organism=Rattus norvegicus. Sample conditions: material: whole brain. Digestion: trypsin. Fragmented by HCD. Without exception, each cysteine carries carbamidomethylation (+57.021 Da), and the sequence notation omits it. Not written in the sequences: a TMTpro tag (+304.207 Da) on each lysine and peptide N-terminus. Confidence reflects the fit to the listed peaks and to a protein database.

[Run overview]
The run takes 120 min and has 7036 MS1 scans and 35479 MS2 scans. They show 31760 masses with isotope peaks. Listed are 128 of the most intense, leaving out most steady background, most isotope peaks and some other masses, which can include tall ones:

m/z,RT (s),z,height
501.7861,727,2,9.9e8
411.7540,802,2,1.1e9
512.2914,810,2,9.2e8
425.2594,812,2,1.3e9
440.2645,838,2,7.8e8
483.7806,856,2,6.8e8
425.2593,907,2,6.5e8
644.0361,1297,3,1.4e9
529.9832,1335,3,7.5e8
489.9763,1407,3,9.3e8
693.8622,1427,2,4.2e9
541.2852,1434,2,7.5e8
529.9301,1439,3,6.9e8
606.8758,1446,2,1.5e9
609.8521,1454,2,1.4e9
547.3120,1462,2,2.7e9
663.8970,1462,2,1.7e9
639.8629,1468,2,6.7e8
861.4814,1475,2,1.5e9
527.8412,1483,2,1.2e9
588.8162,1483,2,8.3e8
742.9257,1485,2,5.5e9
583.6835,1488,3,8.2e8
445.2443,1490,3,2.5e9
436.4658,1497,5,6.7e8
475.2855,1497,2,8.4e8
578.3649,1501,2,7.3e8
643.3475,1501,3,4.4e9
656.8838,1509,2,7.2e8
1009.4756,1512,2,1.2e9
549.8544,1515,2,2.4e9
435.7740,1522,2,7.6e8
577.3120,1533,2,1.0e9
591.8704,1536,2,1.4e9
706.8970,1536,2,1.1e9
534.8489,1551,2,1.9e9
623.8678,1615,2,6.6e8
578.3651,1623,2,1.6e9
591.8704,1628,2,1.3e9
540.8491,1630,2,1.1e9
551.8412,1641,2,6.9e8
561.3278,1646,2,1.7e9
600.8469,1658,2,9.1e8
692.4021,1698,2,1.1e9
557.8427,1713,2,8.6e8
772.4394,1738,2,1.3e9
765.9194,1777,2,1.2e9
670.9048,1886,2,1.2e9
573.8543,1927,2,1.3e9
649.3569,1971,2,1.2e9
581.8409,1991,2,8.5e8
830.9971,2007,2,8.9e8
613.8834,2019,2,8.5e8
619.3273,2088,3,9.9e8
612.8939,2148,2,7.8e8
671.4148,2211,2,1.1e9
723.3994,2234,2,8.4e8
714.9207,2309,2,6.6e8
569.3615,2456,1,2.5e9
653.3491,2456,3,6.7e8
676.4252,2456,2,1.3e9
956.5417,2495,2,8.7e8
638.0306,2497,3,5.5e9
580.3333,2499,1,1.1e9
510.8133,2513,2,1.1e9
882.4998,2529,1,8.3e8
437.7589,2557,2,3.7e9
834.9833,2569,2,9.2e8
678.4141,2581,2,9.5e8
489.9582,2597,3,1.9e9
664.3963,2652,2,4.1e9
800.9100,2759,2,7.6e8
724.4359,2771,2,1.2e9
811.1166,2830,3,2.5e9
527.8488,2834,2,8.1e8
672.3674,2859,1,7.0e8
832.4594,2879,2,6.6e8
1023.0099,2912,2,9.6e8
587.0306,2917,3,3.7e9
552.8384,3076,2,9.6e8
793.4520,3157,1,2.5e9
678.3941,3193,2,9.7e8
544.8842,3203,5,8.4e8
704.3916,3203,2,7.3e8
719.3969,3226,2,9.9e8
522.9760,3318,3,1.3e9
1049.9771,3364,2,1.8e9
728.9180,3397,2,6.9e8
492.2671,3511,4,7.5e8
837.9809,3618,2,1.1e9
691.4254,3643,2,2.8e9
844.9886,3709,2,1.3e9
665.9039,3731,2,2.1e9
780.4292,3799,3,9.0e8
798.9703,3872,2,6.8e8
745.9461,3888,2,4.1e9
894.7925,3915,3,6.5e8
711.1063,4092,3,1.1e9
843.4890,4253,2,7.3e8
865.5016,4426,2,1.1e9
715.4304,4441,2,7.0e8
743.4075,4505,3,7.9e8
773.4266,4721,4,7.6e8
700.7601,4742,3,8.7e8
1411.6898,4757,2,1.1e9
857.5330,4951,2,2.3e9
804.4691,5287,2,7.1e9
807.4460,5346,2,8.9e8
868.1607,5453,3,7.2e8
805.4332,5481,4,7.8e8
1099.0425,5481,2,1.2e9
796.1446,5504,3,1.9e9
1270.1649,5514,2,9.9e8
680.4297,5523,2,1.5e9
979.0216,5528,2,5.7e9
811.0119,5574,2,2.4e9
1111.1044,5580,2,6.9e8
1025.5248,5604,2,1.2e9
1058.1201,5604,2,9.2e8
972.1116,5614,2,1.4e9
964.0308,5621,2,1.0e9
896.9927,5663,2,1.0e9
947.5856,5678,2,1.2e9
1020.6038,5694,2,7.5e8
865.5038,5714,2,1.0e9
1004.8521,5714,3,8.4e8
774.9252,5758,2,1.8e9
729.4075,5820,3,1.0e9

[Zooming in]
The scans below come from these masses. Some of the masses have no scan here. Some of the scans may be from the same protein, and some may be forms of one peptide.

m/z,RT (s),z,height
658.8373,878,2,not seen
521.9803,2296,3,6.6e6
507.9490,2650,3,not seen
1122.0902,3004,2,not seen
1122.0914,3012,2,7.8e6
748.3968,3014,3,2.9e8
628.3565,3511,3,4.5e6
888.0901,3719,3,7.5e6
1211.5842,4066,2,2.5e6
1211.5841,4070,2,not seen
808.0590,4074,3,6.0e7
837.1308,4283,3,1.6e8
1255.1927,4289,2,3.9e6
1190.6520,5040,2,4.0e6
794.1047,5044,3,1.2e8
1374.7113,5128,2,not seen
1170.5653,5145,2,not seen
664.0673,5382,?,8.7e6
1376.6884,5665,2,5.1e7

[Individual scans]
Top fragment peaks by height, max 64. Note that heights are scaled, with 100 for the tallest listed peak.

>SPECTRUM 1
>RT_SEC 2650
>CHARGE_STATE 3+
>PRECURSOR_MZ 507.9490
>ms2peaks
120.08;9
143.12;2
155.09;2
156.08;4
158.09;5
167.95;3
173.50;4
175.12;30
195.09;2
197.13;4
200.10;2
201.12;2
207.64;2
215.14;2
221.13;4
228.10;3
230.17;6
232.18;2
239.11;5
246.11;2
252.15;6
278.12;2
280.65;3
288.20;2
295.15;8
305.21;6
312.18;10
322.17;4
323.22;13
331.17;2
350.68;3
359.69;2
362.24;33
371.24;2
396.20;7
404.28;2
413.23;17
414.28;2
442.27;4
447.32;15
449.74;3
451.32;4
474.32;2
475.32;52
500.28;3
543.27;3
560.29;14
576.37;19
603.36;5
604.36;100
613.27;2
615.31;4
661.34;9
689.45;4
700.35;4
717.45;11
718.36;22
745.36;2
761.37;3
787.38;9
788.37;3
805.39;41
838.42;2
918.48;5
Proposed peptide: GLEISGTFTHR (prob. 99%)
Protein: AP-2 complex subunit beta (Ap2b1, P62944)
Peak annotations: [(120.08, "immonium F"), (158.09, "y1-NH3"), (175.12, "y1"), (201.12, "IS internal"), (228.10, "SGT-H2O internal"), (239.11, "TH internal"), (246.11, "SGT internal"), (280.65, "y4++"), (295.15, "y2-NH3"), (305.21, "tag ion"), (312.18, "y2"), (322.17, "y5-H2O++"), (331.17, "y5++"), (350.68, "y6-H2O++"), (359.69, "y6++"), (362.24, "b1"), (396.20, "y3-NH3"), (413.23, "y3"), (447.32, "a2"), (475.32, "b2"), (543.27, "y4-NH3"), (560.29, "y4"), (576.37, "a3"), (604.36, "b3"), (661.34, "y5"), (689.45, "a4"), (700.35, "y6-H2O"), (717.45, "b4"), (718.36, "y6"), (787.38, "y7-H2O"), (788.37, "y7-NH3"), (805.39, "y7"), (918.48, "y8")]

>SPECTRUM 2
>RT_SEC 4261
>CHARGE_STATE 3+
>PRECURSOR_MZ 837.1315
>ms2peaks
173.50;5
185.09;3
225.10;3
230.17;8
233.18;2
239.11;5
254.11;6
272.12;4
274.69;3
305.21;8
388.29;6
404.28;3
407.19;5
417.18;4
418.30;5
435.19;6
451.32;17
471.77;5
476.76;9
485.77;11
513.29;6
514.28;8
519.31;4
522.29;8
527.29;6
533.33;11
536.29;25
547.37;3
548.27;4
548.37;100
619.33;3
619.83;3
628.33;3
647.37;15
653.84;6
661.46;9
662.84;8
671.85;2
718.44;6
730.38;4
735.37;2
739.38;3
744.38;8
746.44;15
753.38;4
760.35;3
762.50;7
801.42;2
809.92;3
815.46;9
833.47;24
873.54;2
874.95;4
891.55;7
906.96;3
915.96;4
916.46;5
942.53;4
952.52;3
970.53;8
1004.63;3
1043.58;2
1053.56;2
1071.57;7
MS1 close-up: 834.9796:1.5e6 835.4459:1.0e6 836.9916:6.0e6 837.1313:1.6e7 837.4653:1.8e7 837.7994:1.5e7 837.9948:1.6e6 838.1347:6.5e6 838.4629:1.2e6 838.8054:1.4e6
Proposed peptide: LDNVSHTPSSYIETLPK (prob. 99%)
Protein: Nucleosome assembly protein 1-like 4 (Nap1l4, Q5U2Z3)
Peak annotations: [(185.09, "PS internal"), (225.10, "SH internal"), (239.11, "HT internal"), (254.11, "PSS-H2O internal"), (272.12, "PSS internal"), (274.69, "y2++"), (305.21, "tag ion"), (418.30, "b1"), (435.19, "PSSY internal"), (451.32, "y1"), (476.76, "b6-H2O++"), (485.77, "b6++"), (527.29, "b7-H2O++"), (533.33, "b2"), (536.29, "b7++"), (548.27, "PSSYI internal"), (548.37, "y2"), (619.33, "b9-H2O++"), (619.83, "b9-H2O++ M+1"), (628.33, "b9++"), (647.37, "b3"), (661.46, "y3"), (662.84, "b10-H2O++"), (671.85, "b10++"), (718.44, "a4"), (744.38, "b11-H2O++"), (746.44, "b4"), (753.38, "b11++"), (762.50, "y4"), (809.92, "b12++"), (815.46, "b5-H2O"), (833.47, "b5"), (873.54, "y5-H2O"), (891.55, "y5"), (915.96, "b14-H2O++"), (916.46, "b14-H2O++ M+1"), (942.53, "a6"), (952.52, "b6-H2O"), (970.53, "b6"), (1004.63, "y6"), (1043.58, "a7"), (1053.56, "b7-H2O"), (1071.57, "b7")]

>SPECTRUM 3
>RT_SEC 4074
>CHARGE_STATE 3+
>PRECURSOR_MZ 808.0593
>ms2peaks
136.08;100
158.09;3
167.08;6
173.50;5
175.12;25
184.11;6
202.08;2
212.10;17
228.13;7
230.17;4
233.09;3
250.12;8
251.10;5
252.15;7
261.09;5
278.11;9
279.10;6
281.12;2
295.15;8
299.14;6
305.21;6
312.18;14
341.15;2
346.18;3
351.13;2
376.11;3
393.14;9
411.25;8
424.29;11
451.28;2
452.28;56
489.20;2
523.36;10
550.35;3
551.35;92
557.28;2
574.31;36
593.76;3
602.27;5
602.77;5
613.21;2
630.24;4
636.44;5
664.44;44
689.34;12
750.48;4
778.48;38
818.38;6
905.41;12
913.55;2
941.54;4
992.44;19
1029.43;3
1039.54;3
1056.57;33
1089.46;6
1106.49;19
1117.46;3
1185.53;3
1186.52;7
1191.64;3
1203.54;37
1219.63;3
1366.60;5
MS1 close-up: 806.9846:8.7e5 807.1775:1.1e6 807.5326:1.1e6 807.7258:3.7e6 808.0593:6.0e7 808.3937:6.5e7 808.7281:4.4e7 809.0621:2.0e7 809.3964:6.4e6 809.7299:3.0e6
Proposed peptide: FVINYDYPNSSEDYVHR (prob. 99%)
Protein: RNA helicase (Ddx17, A6HSS3)
Peak annotations: [(136.08, "immonium Y"), (158.09, "y1-NH3"), (175.12, "y1"), (184.11, "PN-CO internal"), (202.08, "NS internal"), (212.10, "PN internal"), (228.13, "IN internal"), (250.12, "NY-CO internal"), (251.10, "YD-CO internal"), (278.11, "NY internal"), (279.10, "YD internal"), (281.12, "PNS-H2O internal"), (295.15, "y2-NH3"), (299.14, "PNS internal"), (305.21, "tag ion"), (312.18, "y2"), (393.14, "NYD internal"), (411.25, "y3"), (424.29, "a1"), (452.28, "b1"), (523.36, "a2"), (551.35, "b2"), (557.28, "y4-NH3"), (574.31, "y4"), (593.76, "y10-NH3++"), (602.27, "y10++"), (602.77, "y10++ M+1"), (630.24, "PNSSED internal"), (636.44, "a3"), (664.44, "b3"), (689.34, "y5"), (750.48, "a4"), (778.48, "b4"), (818.38, "y6"), (905.41, "y7"), (913.55, "a5"), (941.54, "b5"), (992.44, "y8"), (1039.54, "b6-NH3"), (1056.57, "b6"), (1089.46, "y9-NH3"), (1106.49, "y9"), (1185.53, "y10-H2O"), (1186.52, "y10-NH3"), (1191.64, "a7"), (1203.54, "y10"), (1219.63, "b7"), (1366.60, "y11")]

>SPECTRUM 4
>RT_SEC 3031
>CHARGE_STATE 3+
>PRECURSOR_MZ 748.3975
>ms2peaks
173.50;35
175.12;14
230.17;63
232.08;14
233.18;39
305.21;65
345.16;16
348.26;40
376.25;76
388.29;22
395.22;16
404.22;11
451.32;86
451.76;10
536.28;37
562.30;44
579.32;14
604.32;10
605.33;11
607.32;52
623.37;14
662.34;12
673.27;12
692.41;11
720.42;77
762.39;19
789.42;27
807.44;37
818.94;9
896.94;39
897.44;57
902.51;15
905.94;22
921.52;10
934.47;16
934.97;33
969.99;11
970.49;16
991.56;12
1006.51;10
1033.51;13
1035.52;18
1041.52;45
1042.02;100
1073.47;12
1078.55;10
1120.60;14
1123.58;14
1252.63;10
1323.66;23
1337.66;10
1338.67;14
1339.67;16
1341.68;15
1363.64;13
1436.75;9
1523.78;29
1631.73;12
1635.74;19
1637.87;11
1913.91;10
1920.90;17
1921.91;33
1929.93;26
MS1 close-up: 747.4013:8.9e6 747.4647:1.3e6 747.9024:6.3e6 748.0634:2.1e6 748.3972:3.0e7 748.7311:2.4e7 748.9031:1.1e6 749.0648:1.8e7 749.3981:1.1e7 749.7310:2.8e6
Proposed peptide: ACALSIAESCRPGDK (prob. 99%)
Protein: Succinate dehydrogenase [ubiquinone] flavoprotein subunit, mitochondrial (Sdha, Q920L2)
Peak annotations: [(232.08, "CA internal"), (305.21, "tag ion"), (345.16, "CAL internal"), (348.26, "a1"), (376.25, "b1"), (451.32, "y1"), (536.28, "b2"), (562.30, "y7++"), (579.32, "a3"), (607.32, "b3"), (623.37, "y3"), (662.34, "y9++"), (720.42, "y4"), (762.39, "b11++"), (789.42, "b5-H2O"), (807.44, "b5"), (818.94, "y12++"), (896.94, "b14++"), (897.44, "b14++ M+1"), (902.51, "b6-H2O"), (934.47, "y14++"), (934.97, "y14++ M+1"), (991.56, "b7"), (1120.60, "b8"), (1123.58, "y7"), (1252.63, "y8"), (1323.66, "y9"), (1436.75, "y10")]

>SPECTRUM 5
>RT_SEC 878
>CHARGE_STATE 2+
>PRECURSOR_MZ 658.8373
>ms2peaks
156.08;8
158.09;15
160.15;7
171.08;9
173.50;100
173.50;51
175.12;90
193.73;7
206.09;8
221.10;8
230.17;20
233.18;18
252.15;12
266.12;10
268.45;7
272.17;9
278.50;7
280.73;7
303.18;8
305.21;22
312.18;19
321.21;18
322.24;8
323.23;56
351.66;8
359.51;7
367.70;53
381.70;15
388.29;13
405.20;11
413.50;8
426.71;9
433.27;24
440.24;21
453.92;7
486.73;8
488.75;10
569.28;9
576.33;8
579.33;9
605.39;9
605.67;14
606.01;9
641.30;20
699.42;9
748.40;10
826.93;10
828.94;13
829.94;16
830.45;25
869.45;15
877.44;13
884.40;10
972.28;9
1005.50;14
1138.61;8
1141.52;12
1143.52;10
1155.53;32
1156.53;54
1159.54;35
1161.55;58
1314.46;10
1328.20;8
Proposed peptide: QWEEQHR (prob. 95%)
Protein: RBR-type E3 ubiquitin transferase (Rnf31, E9PU29)
Peak annotations: [(158.09, "y1-NH3"), (175.12, "y1"), (305.21, "tag ion"), (312.18, "y2"), (433.27, "b1"), (440.24, "y3"), (569.28, "y4"), (748.40, "b3"), (877.44, "b4"), (884.40, "y6"), (1005.50, "b5")]

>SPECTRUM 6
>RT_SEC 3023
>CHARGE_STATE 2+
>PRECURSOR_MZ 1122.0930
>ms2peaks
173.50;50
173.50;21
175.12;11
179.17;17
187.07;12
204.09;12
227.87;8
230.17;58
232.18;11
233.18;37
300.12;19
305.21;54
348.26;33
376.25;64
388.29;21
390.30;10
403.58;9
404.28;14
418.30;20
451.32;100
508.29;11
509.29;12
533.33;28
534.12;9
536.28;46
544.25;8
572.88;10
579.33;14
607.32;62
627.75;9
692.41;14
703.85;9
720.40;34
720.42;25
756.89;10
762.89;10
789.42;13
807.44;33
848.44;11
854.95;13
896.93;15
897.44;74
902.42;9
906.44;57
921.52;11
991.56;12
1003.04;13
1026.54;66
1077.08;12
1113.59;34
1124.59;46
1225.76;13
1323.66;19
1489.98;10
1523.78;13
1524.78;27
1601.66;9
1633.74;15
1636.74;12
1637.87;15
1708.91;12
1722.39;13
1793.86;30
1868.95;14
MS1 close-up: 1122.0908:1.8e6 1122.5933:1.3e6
Same neutral mass as scan 4, in a different charge state and at about the same time. The peaks in common include scan 4's b2, b3, b5, b7, b14++, y1, y4 and y9.
Proposed peptide: ACALSIAESCRPGDK (prob. 99%)
Protein: Succinate dehydrogenase [ubiquinone] flavoprotein subunit, mitochondrial (Sdha, Q920L2)
Peak annotations: [(305.21, "tag ion"), (348.26, "a1"), (376.25, "b1"), (451.32, "y1"), (508.29, "a2"), (536.28, "b2"), (579.33, "a3"), (607.32, "b3"), (692.41, "a4"), (720.40, "b4"), (720.42, "y4"), (789.42, "b5-H2O"), (807.44, "b5"), (896.93, "b14++"), (991.56, "b7"), (1113.59, "precursor-NH3++"), (1323.66, "y9")]

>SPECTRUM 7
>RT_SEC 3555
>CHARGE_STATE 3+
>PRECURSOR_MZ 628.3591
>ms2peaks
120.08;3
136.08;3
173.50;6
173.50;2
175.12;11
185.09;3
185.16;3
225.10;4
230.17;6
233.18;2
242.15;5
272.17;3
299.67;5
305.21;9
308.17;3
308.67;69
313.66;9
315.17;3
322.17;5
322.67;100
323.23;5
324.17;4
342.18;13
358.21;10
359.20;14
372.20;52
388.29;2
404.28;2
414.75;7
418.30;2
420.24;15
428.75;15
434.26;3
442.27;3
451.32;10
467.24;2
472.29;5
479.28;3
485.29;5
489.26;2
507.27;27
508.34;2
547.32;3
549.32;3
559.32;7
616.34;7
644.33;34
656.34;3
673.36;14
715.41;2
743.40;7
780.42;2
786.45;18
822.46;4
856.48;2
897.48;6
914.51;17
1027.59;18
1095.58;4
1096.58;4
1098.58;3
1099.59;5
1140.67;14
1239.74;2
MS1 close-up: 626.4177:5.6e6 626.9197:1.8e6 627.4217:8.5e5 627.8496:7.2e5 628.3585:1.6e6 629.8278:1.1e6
Proposed peptide: DSHVILQLNSIPSR (prob. 99%)
Protein: Complement C5 (C5, P08650)
Peak annotations: [(175.12, "y1"), (185.09, "PS internal"), (225.10, "SH internal"), (242.15, "LQ internal"), (305.21, "tag ion"), (313.66, "b3-H2O++"), (315.17, "LNS internal"), (322.67, "b3++"), (324.17, "SHV internal"), (342.18, "y3-NH3"), (359.20, "y3"), (372.20, "b4++"), (420.24, "b1"), (428.75, "b5++"), (472.29, "y4"), (479.28, "a2"), (485.29, "b6++"), (489.26, "b2-H2O"), (507.27, "b2"), (549.32, "b7++"), (559.32, "y5"), (616.34, "a3"), (644.33, "b3"), (656.34, "y6-NH3"), (673.36, "y6"), (715.41, "a4"), (743.40, "b4"), (786.45, "y7"), (856.48, "b5"), (897.48, "y8-NH3"), (914.51, "y8"), (1027.59, "y9"), (1140.67, "y10"), (1239.74, "y11")]

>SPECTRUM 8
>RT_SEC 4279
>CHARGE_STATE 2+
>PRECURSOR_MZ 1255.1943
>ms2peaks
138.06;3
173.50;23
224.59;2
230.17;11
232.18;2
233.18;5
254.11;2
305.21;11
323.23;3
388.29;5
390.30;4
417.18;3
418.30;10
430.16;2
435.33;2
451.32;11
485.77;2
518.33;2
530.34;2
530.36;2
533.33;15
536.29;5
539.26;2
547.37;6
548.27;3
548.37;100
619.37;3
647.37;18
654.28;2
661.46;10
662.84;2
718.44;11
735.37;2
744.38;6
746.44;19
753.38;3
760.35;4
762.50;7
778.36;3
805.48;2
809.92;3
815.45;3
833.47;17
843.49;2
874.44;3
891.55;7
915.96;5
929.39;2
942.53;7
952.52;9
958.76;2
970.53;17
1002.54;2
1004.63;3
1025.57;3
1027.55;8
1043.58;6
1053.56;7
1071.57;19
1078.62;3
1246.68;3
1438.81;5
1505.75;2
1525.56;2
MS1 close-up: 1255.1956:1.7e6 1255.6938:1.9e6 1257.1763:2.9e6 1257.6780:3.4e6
The same neutral mass as scan 2, in a different charge state and at about the same time. Recurring here: scan 2's b11++, b12++, y1, y2, y3, y4, y5 and y6.
Proposed peptide: LDNVSHTPSSYIETLPK (prob. 99%)
Protein: Nucleosome assembly protein 1-like 4 (Nap1l4, Q5U2Z3)
Peak annotations: [(305.21, "tag ion"), (390.30, "a1"), (418.30, "b1"), (451.32, "y1"), (530.36, "y2-H2O"), (533.33, "b2"), (548.27, "PSSYI internal"), (548.37, "y2"), (619.37, "a3"), (647.37, "b3"), (661.46, "y3"), (662.84, "b10-H2O++"), (718.44, "a4"), (744.38, "b11-H2O++"), (746.44, "b4"), (753.38, "b11++"), (762.50, "y4"), (805.48, "a5"), (809.92, "b12++"), (815.45, "b5-H2O"), (833.47, "b5"), (874.44, "b13++"), (891.55, "y5"), (915.96, "b14-H2O++"), (942.53, "a6"), (952.52, "b6-H2O"), (970.53, "b6"), (1004.63, "y6"), (1043.58, "a7"), (1053.56, "b7-H2O"), (1071.57, "b7"), (1246.68, "precursor-NH3++"), (1438.81, "y10"), (1505.75, "b11")]

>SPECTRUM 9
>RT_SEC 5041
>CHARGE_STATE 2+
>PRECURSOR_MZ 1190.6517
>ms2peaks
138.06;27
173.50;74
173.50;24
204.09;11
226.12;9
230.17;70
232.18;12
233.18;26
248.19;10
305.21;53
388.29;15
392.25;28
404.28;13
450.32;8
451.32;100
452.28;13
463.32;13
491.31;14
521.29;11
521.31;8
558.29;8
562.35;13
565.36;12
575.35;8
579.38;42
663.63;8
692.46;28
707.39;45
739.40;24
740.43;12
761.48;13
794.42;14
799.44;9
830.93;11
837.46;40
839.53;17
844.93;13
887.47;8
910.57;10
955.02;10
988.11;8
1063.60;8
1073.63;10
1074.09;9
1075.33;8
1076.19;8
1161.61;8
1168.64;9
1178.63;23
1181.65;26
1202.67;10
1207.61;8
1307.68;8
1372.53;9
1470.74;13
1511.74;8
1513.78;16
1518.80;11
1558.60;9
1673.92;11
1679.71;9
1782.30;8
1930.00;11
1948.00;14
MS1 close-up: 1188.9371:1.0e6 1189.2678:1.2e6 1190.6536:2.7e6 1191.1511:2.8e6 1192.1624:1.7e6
Proposed peptide: SVTDSIRDEYAFLQK (prob. 99%)
Protein: Dynamin-1-like protein (Dnm1l, O35303)
Peak annotations: [(305.21, "tag ion"), (392.25, "b1"), (451.32, "y1"), (463.32, "a2"), (491.31, "b2"), (562.35, "y2-NH3"), (579.38, "y2"), (692.46, "y3"), (707.39, "b4"), (794.42, "b5"), (837.46, "y11++"), (839.53, "y4"), (844.93, "b12++"), (910.57, "y5"), (1063.60, "b7"), (1073.63, "y6"), (1161.61, "b8-NH3"), (1178.63, "b8"), (1181.65, "precursor-H2O++"), (1202.67, "y7"), (1307.68, "b9"), (1470.74, "b10"), (1673.92, "y11"), (1930.00, "b14")]

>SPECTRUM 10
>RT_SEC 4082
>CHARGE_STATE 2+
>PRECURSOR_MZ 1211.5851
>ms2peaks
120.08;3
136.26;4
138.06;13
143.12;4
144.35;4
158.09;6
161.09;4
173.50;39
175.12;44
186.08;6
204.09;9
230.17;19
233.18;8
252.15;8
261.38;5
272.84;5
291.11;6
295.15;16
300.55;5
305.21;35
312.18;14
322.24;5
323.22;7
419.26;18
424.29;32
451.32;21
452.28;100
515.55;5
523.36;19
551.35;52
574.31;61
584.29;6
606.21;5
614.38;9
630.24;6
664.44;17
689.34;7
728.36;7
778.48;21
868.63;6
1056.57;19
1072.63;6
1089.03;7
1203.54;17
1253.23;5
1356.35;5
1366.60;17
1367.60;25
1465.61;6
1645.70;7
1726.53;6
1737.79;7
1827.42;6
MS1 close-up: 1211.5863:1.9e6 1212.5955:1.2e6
The same neutral mass as scan 3, in a different charge state and at about the same time. The peaks in common include scan 3's b4, b6, y1, y2, y4, y5, y10 and y11.
Proposed peptide: FVINYDYPNSSEDYVHR (prob. 99%)
Protein: RNA helicase (Ddx17, A6HSS3)
Peak annotations: [(120.08, "immonium F"), (158.09, "y1-NH3"), (175.12, "y1"), (295.15, "y2-NH3"), (305.21, "tag ion"), (312.18, "y2"), (424.29, "a1"), (452.28, "b1"), (523.36, "a2"), (551.35, "b2"), (574.31, "y4"), (630.24, "PNSSED internal"), (664.44, "b3"), (689.34, "y5"), (778.48, "b4"), (1056.57, "b6"), (1203.54, "y10"), (1366.60, "y11"), (1367.60, "y11 M+1")]

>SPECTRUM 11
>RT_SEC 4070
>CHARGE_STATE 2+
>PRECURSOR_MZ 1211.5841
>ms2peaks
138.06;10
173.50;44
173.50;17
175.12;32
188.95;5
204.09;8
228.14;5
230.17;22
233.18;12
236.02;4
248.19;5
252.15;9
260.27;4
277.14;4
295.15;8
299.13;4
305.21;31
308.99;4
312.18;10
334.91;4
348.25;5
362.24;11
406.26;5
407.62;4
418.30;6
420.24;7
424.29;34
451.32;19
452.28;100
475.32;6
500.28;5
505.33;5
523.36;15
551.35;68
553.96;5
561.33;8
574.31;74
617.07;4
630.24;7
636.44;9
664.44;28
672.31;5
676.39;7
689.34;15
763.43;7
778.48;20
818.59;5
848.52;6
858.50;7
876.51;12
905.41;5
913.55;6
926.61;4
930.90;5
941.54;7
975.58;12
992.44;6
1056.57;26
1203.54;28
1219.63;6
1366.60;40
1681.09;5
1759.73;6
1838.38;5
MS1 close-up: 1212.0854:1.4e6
Same precursor as scan 10 and at about the same time. Shared peaks include that scan's b4, b6, y1, y2, y4, y5, y10 and y11.
Proposed peptide: FVINYDYPNSSEDYVHR (prob. 99%)
Protein: RNA helicase (Ddx17, A6HSS3)
Peak annotations: [(175.12, "y1"), (228.14, "IN internal"), (295.15, "y2-NH3"), (299.13, "PNS internal"), (305.21, "tag ion"), (312.18, "y2"), (424.29, "a1"), (452.28, "b1"), (523.36, "a2"), (551.35, "b2"), (574.31, "y4"), (630.24, "PNSSED internal"), (636.44, "a3"), (664.44, "b3"), (672.31, "y5-NH3"), (689.34, "y5"), (778.48, "b4"), (905.41, "y7"), (913.55, "a5"), (941.54, "b5"), (992.44, "y8"), (1056.57, "b6"), (1203.54, "y10"), (1219.63, "b7"), (1366.60, "y11")]

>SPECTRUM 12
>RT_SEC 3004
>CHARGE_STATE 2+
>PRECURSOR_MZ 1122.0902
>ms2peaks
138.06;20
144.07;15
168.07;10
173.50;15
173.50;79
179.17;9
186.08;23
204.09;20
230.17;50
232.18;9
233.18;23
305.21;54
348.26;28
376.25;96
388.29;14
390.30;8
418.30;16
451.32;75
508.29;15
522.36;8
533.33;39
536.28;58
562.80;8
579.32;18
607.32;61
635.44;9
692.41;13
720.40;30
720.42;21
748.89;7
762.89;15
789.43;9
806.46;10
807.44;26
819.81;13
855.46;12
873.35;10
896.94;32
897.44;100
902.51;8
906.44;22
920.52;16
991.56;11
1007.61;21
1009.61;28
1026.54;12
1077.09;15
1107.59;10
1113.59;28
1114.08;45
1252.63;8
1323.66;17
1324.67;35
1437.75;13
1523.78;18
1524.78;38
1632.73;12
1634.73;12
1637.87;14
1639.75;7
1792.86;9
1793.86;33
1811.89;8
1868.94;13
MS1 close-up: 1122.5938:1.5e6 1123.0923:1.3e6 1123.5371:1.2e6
Same neutral mass as scan 4, at another charge and at about the same time. Recurring here: that scan's b3, b5, b7, b14++, y1, y4, y8 and y9.
Proposed peptide: ACALSIAESCRPGDK (prob. 99%)
Protein: Succinate dehydrogenase [ubiquinone] flavoprotein subunit, mitochondrial (Sdha, Q920L2)
Peak annotations: [(305.21, "tag ion"), (348.26, "a1"), (376.25, "b1"), (451.32, "y1"), (508.29, "a2"), (536.28, "b2"), (579.32, "a3"), (607.32, "b3"), (692.41, "a4"), (720.40, "b4"), (720.42, "y4"), (789.43, "b5-H2O"), (807.44, "b5"), (896.94, "b14++"), (902.51, "b6-H2O"), (920.52, "b6"), (991.56, "b7"), (1113.59, "precursor-NH3++"), (1114.08, "precursor-NH3++ M+1"), (1252.63, "y8"), (1323.66, "y9"), (1523.78, "b11"), (1792.86, "b14")]

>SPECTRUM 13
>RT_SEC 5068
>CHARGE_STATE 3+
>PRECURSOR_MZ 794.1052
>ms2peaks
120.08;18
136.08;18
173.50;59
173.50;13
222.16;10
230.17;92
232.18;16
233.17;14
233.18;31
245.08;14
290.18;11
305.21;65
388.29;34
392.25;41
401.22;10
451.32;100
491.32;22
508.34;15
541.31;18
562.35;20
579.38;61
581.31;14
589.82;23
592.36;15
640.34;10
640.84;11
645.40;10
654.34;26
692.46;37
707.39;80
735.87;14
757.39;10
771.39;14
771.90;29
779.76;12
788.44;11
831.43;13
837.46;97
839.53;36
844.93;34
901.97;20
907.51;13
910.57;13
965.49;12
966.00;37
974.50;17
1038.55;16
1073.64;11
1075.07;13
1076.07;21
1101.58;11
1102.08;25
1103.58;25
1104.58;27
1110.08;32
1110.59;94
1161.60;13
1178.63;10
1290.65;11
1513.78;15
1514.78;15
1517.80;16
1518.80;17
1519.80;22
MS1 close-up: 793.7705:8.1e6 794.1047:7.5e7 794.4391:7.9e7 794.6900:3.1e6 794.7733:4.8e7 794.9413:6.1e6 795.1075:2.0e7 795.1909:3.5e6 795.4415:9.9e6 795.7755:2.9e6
The same neutral mass as scan 9, at another charge and at about the same time. Recurring here: scan 9's b12++, y1, y2, y3, y4, y5, y6 and y11++.
Proposed peptide: SVTDSIRDEYAFLQK (prob. 99%)
Protein: Dynamin-1-like protein (Dnm1l, O35303)
Peak annotations: [(120.08, "immonium F"), (136.08, "immonium Y"), (245.08, "DE internal"), (305.21, "tag ion"), (392.25, "b1"), (451.32, "y1"), (491.32, "b2"), (562.35, "y2-NH3"), (579.38, "y2"), (581.31, "b8-NH3++"), (589.82, "b8++"), (592.36, "b3"), (654.34, "b9++"), (692.46, "y3"), (707.39, "b4"), (735.87, "b10++"), (771.39, "b11++"), (837.46, "y11++"), (839.53, "y4"), (844.93, "b12++"), (907.51, "b6"), (910.57, "y5"), (965.49, "b14++"), (1073.64, "y6"), (1161.60, "b8-NH3"), (1178.63, "b8"), (1290.65, "b9-NH3")]

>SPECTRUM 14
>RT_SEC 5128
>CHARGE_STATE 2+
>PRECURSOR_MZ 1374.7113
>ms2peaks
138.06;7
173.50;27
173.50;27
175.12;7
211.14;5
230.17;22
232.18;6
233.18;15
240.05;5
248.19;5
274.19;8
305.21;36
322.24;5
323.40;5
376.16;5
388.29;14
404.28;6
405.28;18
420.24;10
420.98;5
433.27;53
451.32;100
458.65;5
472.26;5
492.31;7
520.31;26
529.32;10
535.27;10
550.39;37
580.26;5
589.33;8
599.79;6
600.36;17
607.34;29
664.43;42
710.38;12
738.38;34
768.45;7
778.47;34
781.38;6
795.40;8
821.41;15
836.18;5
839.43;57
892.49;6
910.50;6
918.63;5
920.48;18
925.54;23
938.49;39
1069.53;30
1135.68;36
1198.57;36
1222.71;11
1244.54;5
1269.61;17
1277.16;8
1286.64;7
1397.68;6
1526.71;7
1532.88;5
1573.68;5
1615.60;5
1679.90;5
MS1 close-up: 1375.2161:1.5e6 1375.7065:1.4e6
Proposed peptide: QSSMTVMEAQESPLFNNVK (prob. 99%)
Protein: Vacuolar protein-sorting-associated protein 25 (Vps25, P0C0A1)
Peak annotations: [(211.14, "PL internal"), (305.21, "tag ion"), (376.16, "FNN internal"), (405.28, "a1"), (433.27, "b1"), (451.32, "y1"), (472.26, "PLFN internal"), (492.31, "a2"), (520.31, "b2"), (550.39, "y2"), (589.33, "b3-H2O"), (607.34, "b3"), (664.43, "y3"), (710.38, "a4"), (738.38, "b4"), (778.47, "y4"), (821.41, "b5-H2O"), (839.43, "b5"), (910.50, "a6"), (920.48, "b6-H2O"), (925.54, "y5"), (938.49, "b6"), (1069.53, "b7"), (1135.68, "y7"), (1198.57, "b8"), (1222.71, "y8"), (1269.61, "b9"), (1397.68, "b10"), (1526.71, "b11"), (1679.90, "y12")]

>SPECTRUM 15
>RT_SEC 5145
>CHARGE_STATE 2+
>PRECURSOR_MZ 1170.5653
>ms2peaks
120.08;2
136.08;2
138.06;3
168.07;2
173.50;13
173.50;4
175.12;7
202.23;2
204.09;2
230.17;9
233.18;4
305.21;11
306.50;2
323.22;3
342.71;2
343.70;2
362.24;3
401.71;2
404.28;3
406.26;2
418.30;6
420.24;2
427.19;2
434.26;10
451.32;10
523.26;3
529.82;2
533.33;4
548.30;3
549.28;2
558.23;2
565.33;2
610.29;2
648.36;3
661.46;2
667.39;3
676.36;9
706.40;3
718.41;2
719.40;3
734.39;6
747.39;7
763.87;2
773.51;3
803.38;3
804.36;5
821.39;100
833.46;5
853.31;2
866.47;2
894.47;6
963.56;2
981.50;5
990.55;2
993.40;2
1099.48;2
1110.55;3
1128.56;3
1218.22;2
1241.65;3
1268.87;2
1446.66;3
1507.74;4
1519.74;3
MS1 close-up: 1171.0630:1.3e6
Proposed peptide: ENQAFSFLYDPNSQGYR (prob. 99%)
Protein: SURP and G-patch domain-containing protein 1 (Sugp1, Q68FU8)
Peak annotations: [(120.08, "immonium F"), (136.08, "immonium Y"), (175.12, "y1"), (305.21, "tag ion"), (406.26, "a1"), (427.19, "PNSQ internal"), (434.26, "b1"), (523.26, "y4"), (548.30, "b2"), (610.29, "y5"), (648.36, "a3"), (676.36, "b3"), (719.40, "a4"), (747.39, "b4"), (803.38, "y7-H2O"), (804.36, "y7-NH3"), (821.39, "y7"), (866.47, "a5"), (894.47, "b5"), (981.50, "b6"), (1099.48, "y9"), (1110.55, "b7-H2O"), (1128.56, "b7"), (1241.65, "b8"), (1446.66, "y12"), (1519.74, "b10")]

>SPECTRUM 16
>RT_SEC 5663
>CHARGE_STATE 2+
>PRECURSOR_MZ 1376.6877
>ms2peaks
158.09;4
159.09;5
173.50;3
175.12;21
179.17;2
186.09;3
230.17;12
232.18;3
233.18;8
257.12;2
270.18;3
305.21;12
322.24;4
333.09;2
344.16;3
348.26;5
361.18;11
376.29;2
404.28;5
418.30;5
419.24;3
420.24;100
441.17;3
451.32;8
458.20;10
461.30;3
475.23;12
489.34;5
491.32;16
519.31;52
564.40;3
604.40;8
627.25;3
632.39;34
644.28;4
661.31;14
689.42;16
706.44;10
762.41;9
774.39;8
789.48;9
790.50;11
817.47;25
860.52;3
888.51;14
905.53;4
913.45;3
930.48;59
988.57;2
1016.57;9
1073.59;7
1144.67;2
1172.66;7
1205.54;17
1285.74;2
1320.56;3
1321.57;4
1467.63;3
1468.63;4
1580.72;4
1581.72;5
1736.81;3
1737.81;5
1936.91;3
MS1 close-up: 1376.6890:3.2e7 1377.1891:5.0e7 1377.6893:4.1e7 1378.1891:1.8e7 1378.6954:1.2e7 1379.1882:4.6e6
Proposed peptide: DVLGQAQGVLFDCDGVLWNGER (prob. 99%)
Protein: Chronophin (Pdxp, Q8VD52)
Peak annotations: [(158.09, "y1-NH3"), (159.09, "immonium W"), (175.12, "y1"), (186.09, "GQ internal"), (257.12, "GQA internal"), (270.18, "VLG internal"), (305.21, "tag ion"), (333.09, "CDG internal"), (344.16, "y3-NH3"), (361.18, "y3"), (420.24, "b1"), (458.20, "y4-NH3"), (475.23, "y4"), (491.32, "a2"), (519.31, "b2"), (604.40, "a3"), (632.39, "b3"), (644.28, "y5-NH3"), (661.31, "y5"), (689.42, "b4"), (774.39, "y6"), (789.48, "a5"), (817.47, "b5"), (860.52, "a6"), (888.51, "b6"), (913.45, "y8-NH3"), (930.48, "y8"), (988.57, "a7"), (1016.57, "b7"), (1073.59, "b8"), (1144.67, "a9"), (1172.66, "b9"), (1205.54, "y10"), (1285.74, "b10"), (1320.56, "y11"), (1321.57, "y11 M+1"), (1467.63, "y12"), (1468.63, "y12 M+1"), (1580.72, "y13"), (1581.72, "y13 M+1"), (1736.81, "y15"), (1737.81, "y15 M+1")]

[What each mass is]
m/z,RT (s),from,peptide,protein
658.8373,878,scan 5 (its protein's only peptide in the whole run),QWEEQHR,Rnf31 (rests on one peptide)
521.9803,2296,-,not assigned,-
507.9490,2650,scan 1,GLEISGTFTHR,Ap2b1
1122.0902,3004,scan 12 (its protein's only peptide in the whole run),ACALSIAESCRPGDK,Sdha (rests on one peptide)
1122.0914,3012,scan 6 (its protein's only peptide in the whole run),ACALSIAESCRPGDK,Sdha (rests on one peptide)
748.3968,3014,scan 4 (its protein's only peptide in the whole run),ACALSIAESCRPGDK,Sdha (rests on one peptide)
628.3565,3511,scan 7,DSHVILQLNSIPSR,C5
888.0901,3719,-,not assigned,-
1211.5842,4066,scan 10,FVINYDYPNSSEDYVHR,Ddx17
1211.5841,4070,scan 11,FVINYDYPNSSEDYVHR,Ddx17
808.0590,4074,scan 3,FVINYDYPNSSEDYVHR,Ddx17
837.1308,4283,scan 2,LDNVSHTPSSYIETLPK,Nap1l4
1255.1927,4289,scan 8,LDNVSHTPSSYIETLPK,Nap1l4
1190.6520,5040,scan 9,SVTDSIRDEYAFLQK,Dnm1l
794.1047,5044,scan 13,SVTDSIRDEYAFLQK,Dnm1l
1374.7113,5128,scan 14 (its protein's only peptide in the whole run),QSSMTVMEAQESPLFNNVK,Vps25 (rests on one peptide)
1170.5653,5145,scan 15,ENQAFSFLYDPNSQGYR,Sugp1
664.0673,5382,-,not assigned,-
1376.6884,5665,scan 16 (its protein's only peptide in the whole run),DVLGQAQGVLFDCDGVLWNGER,Pdxp (rests on one peptide)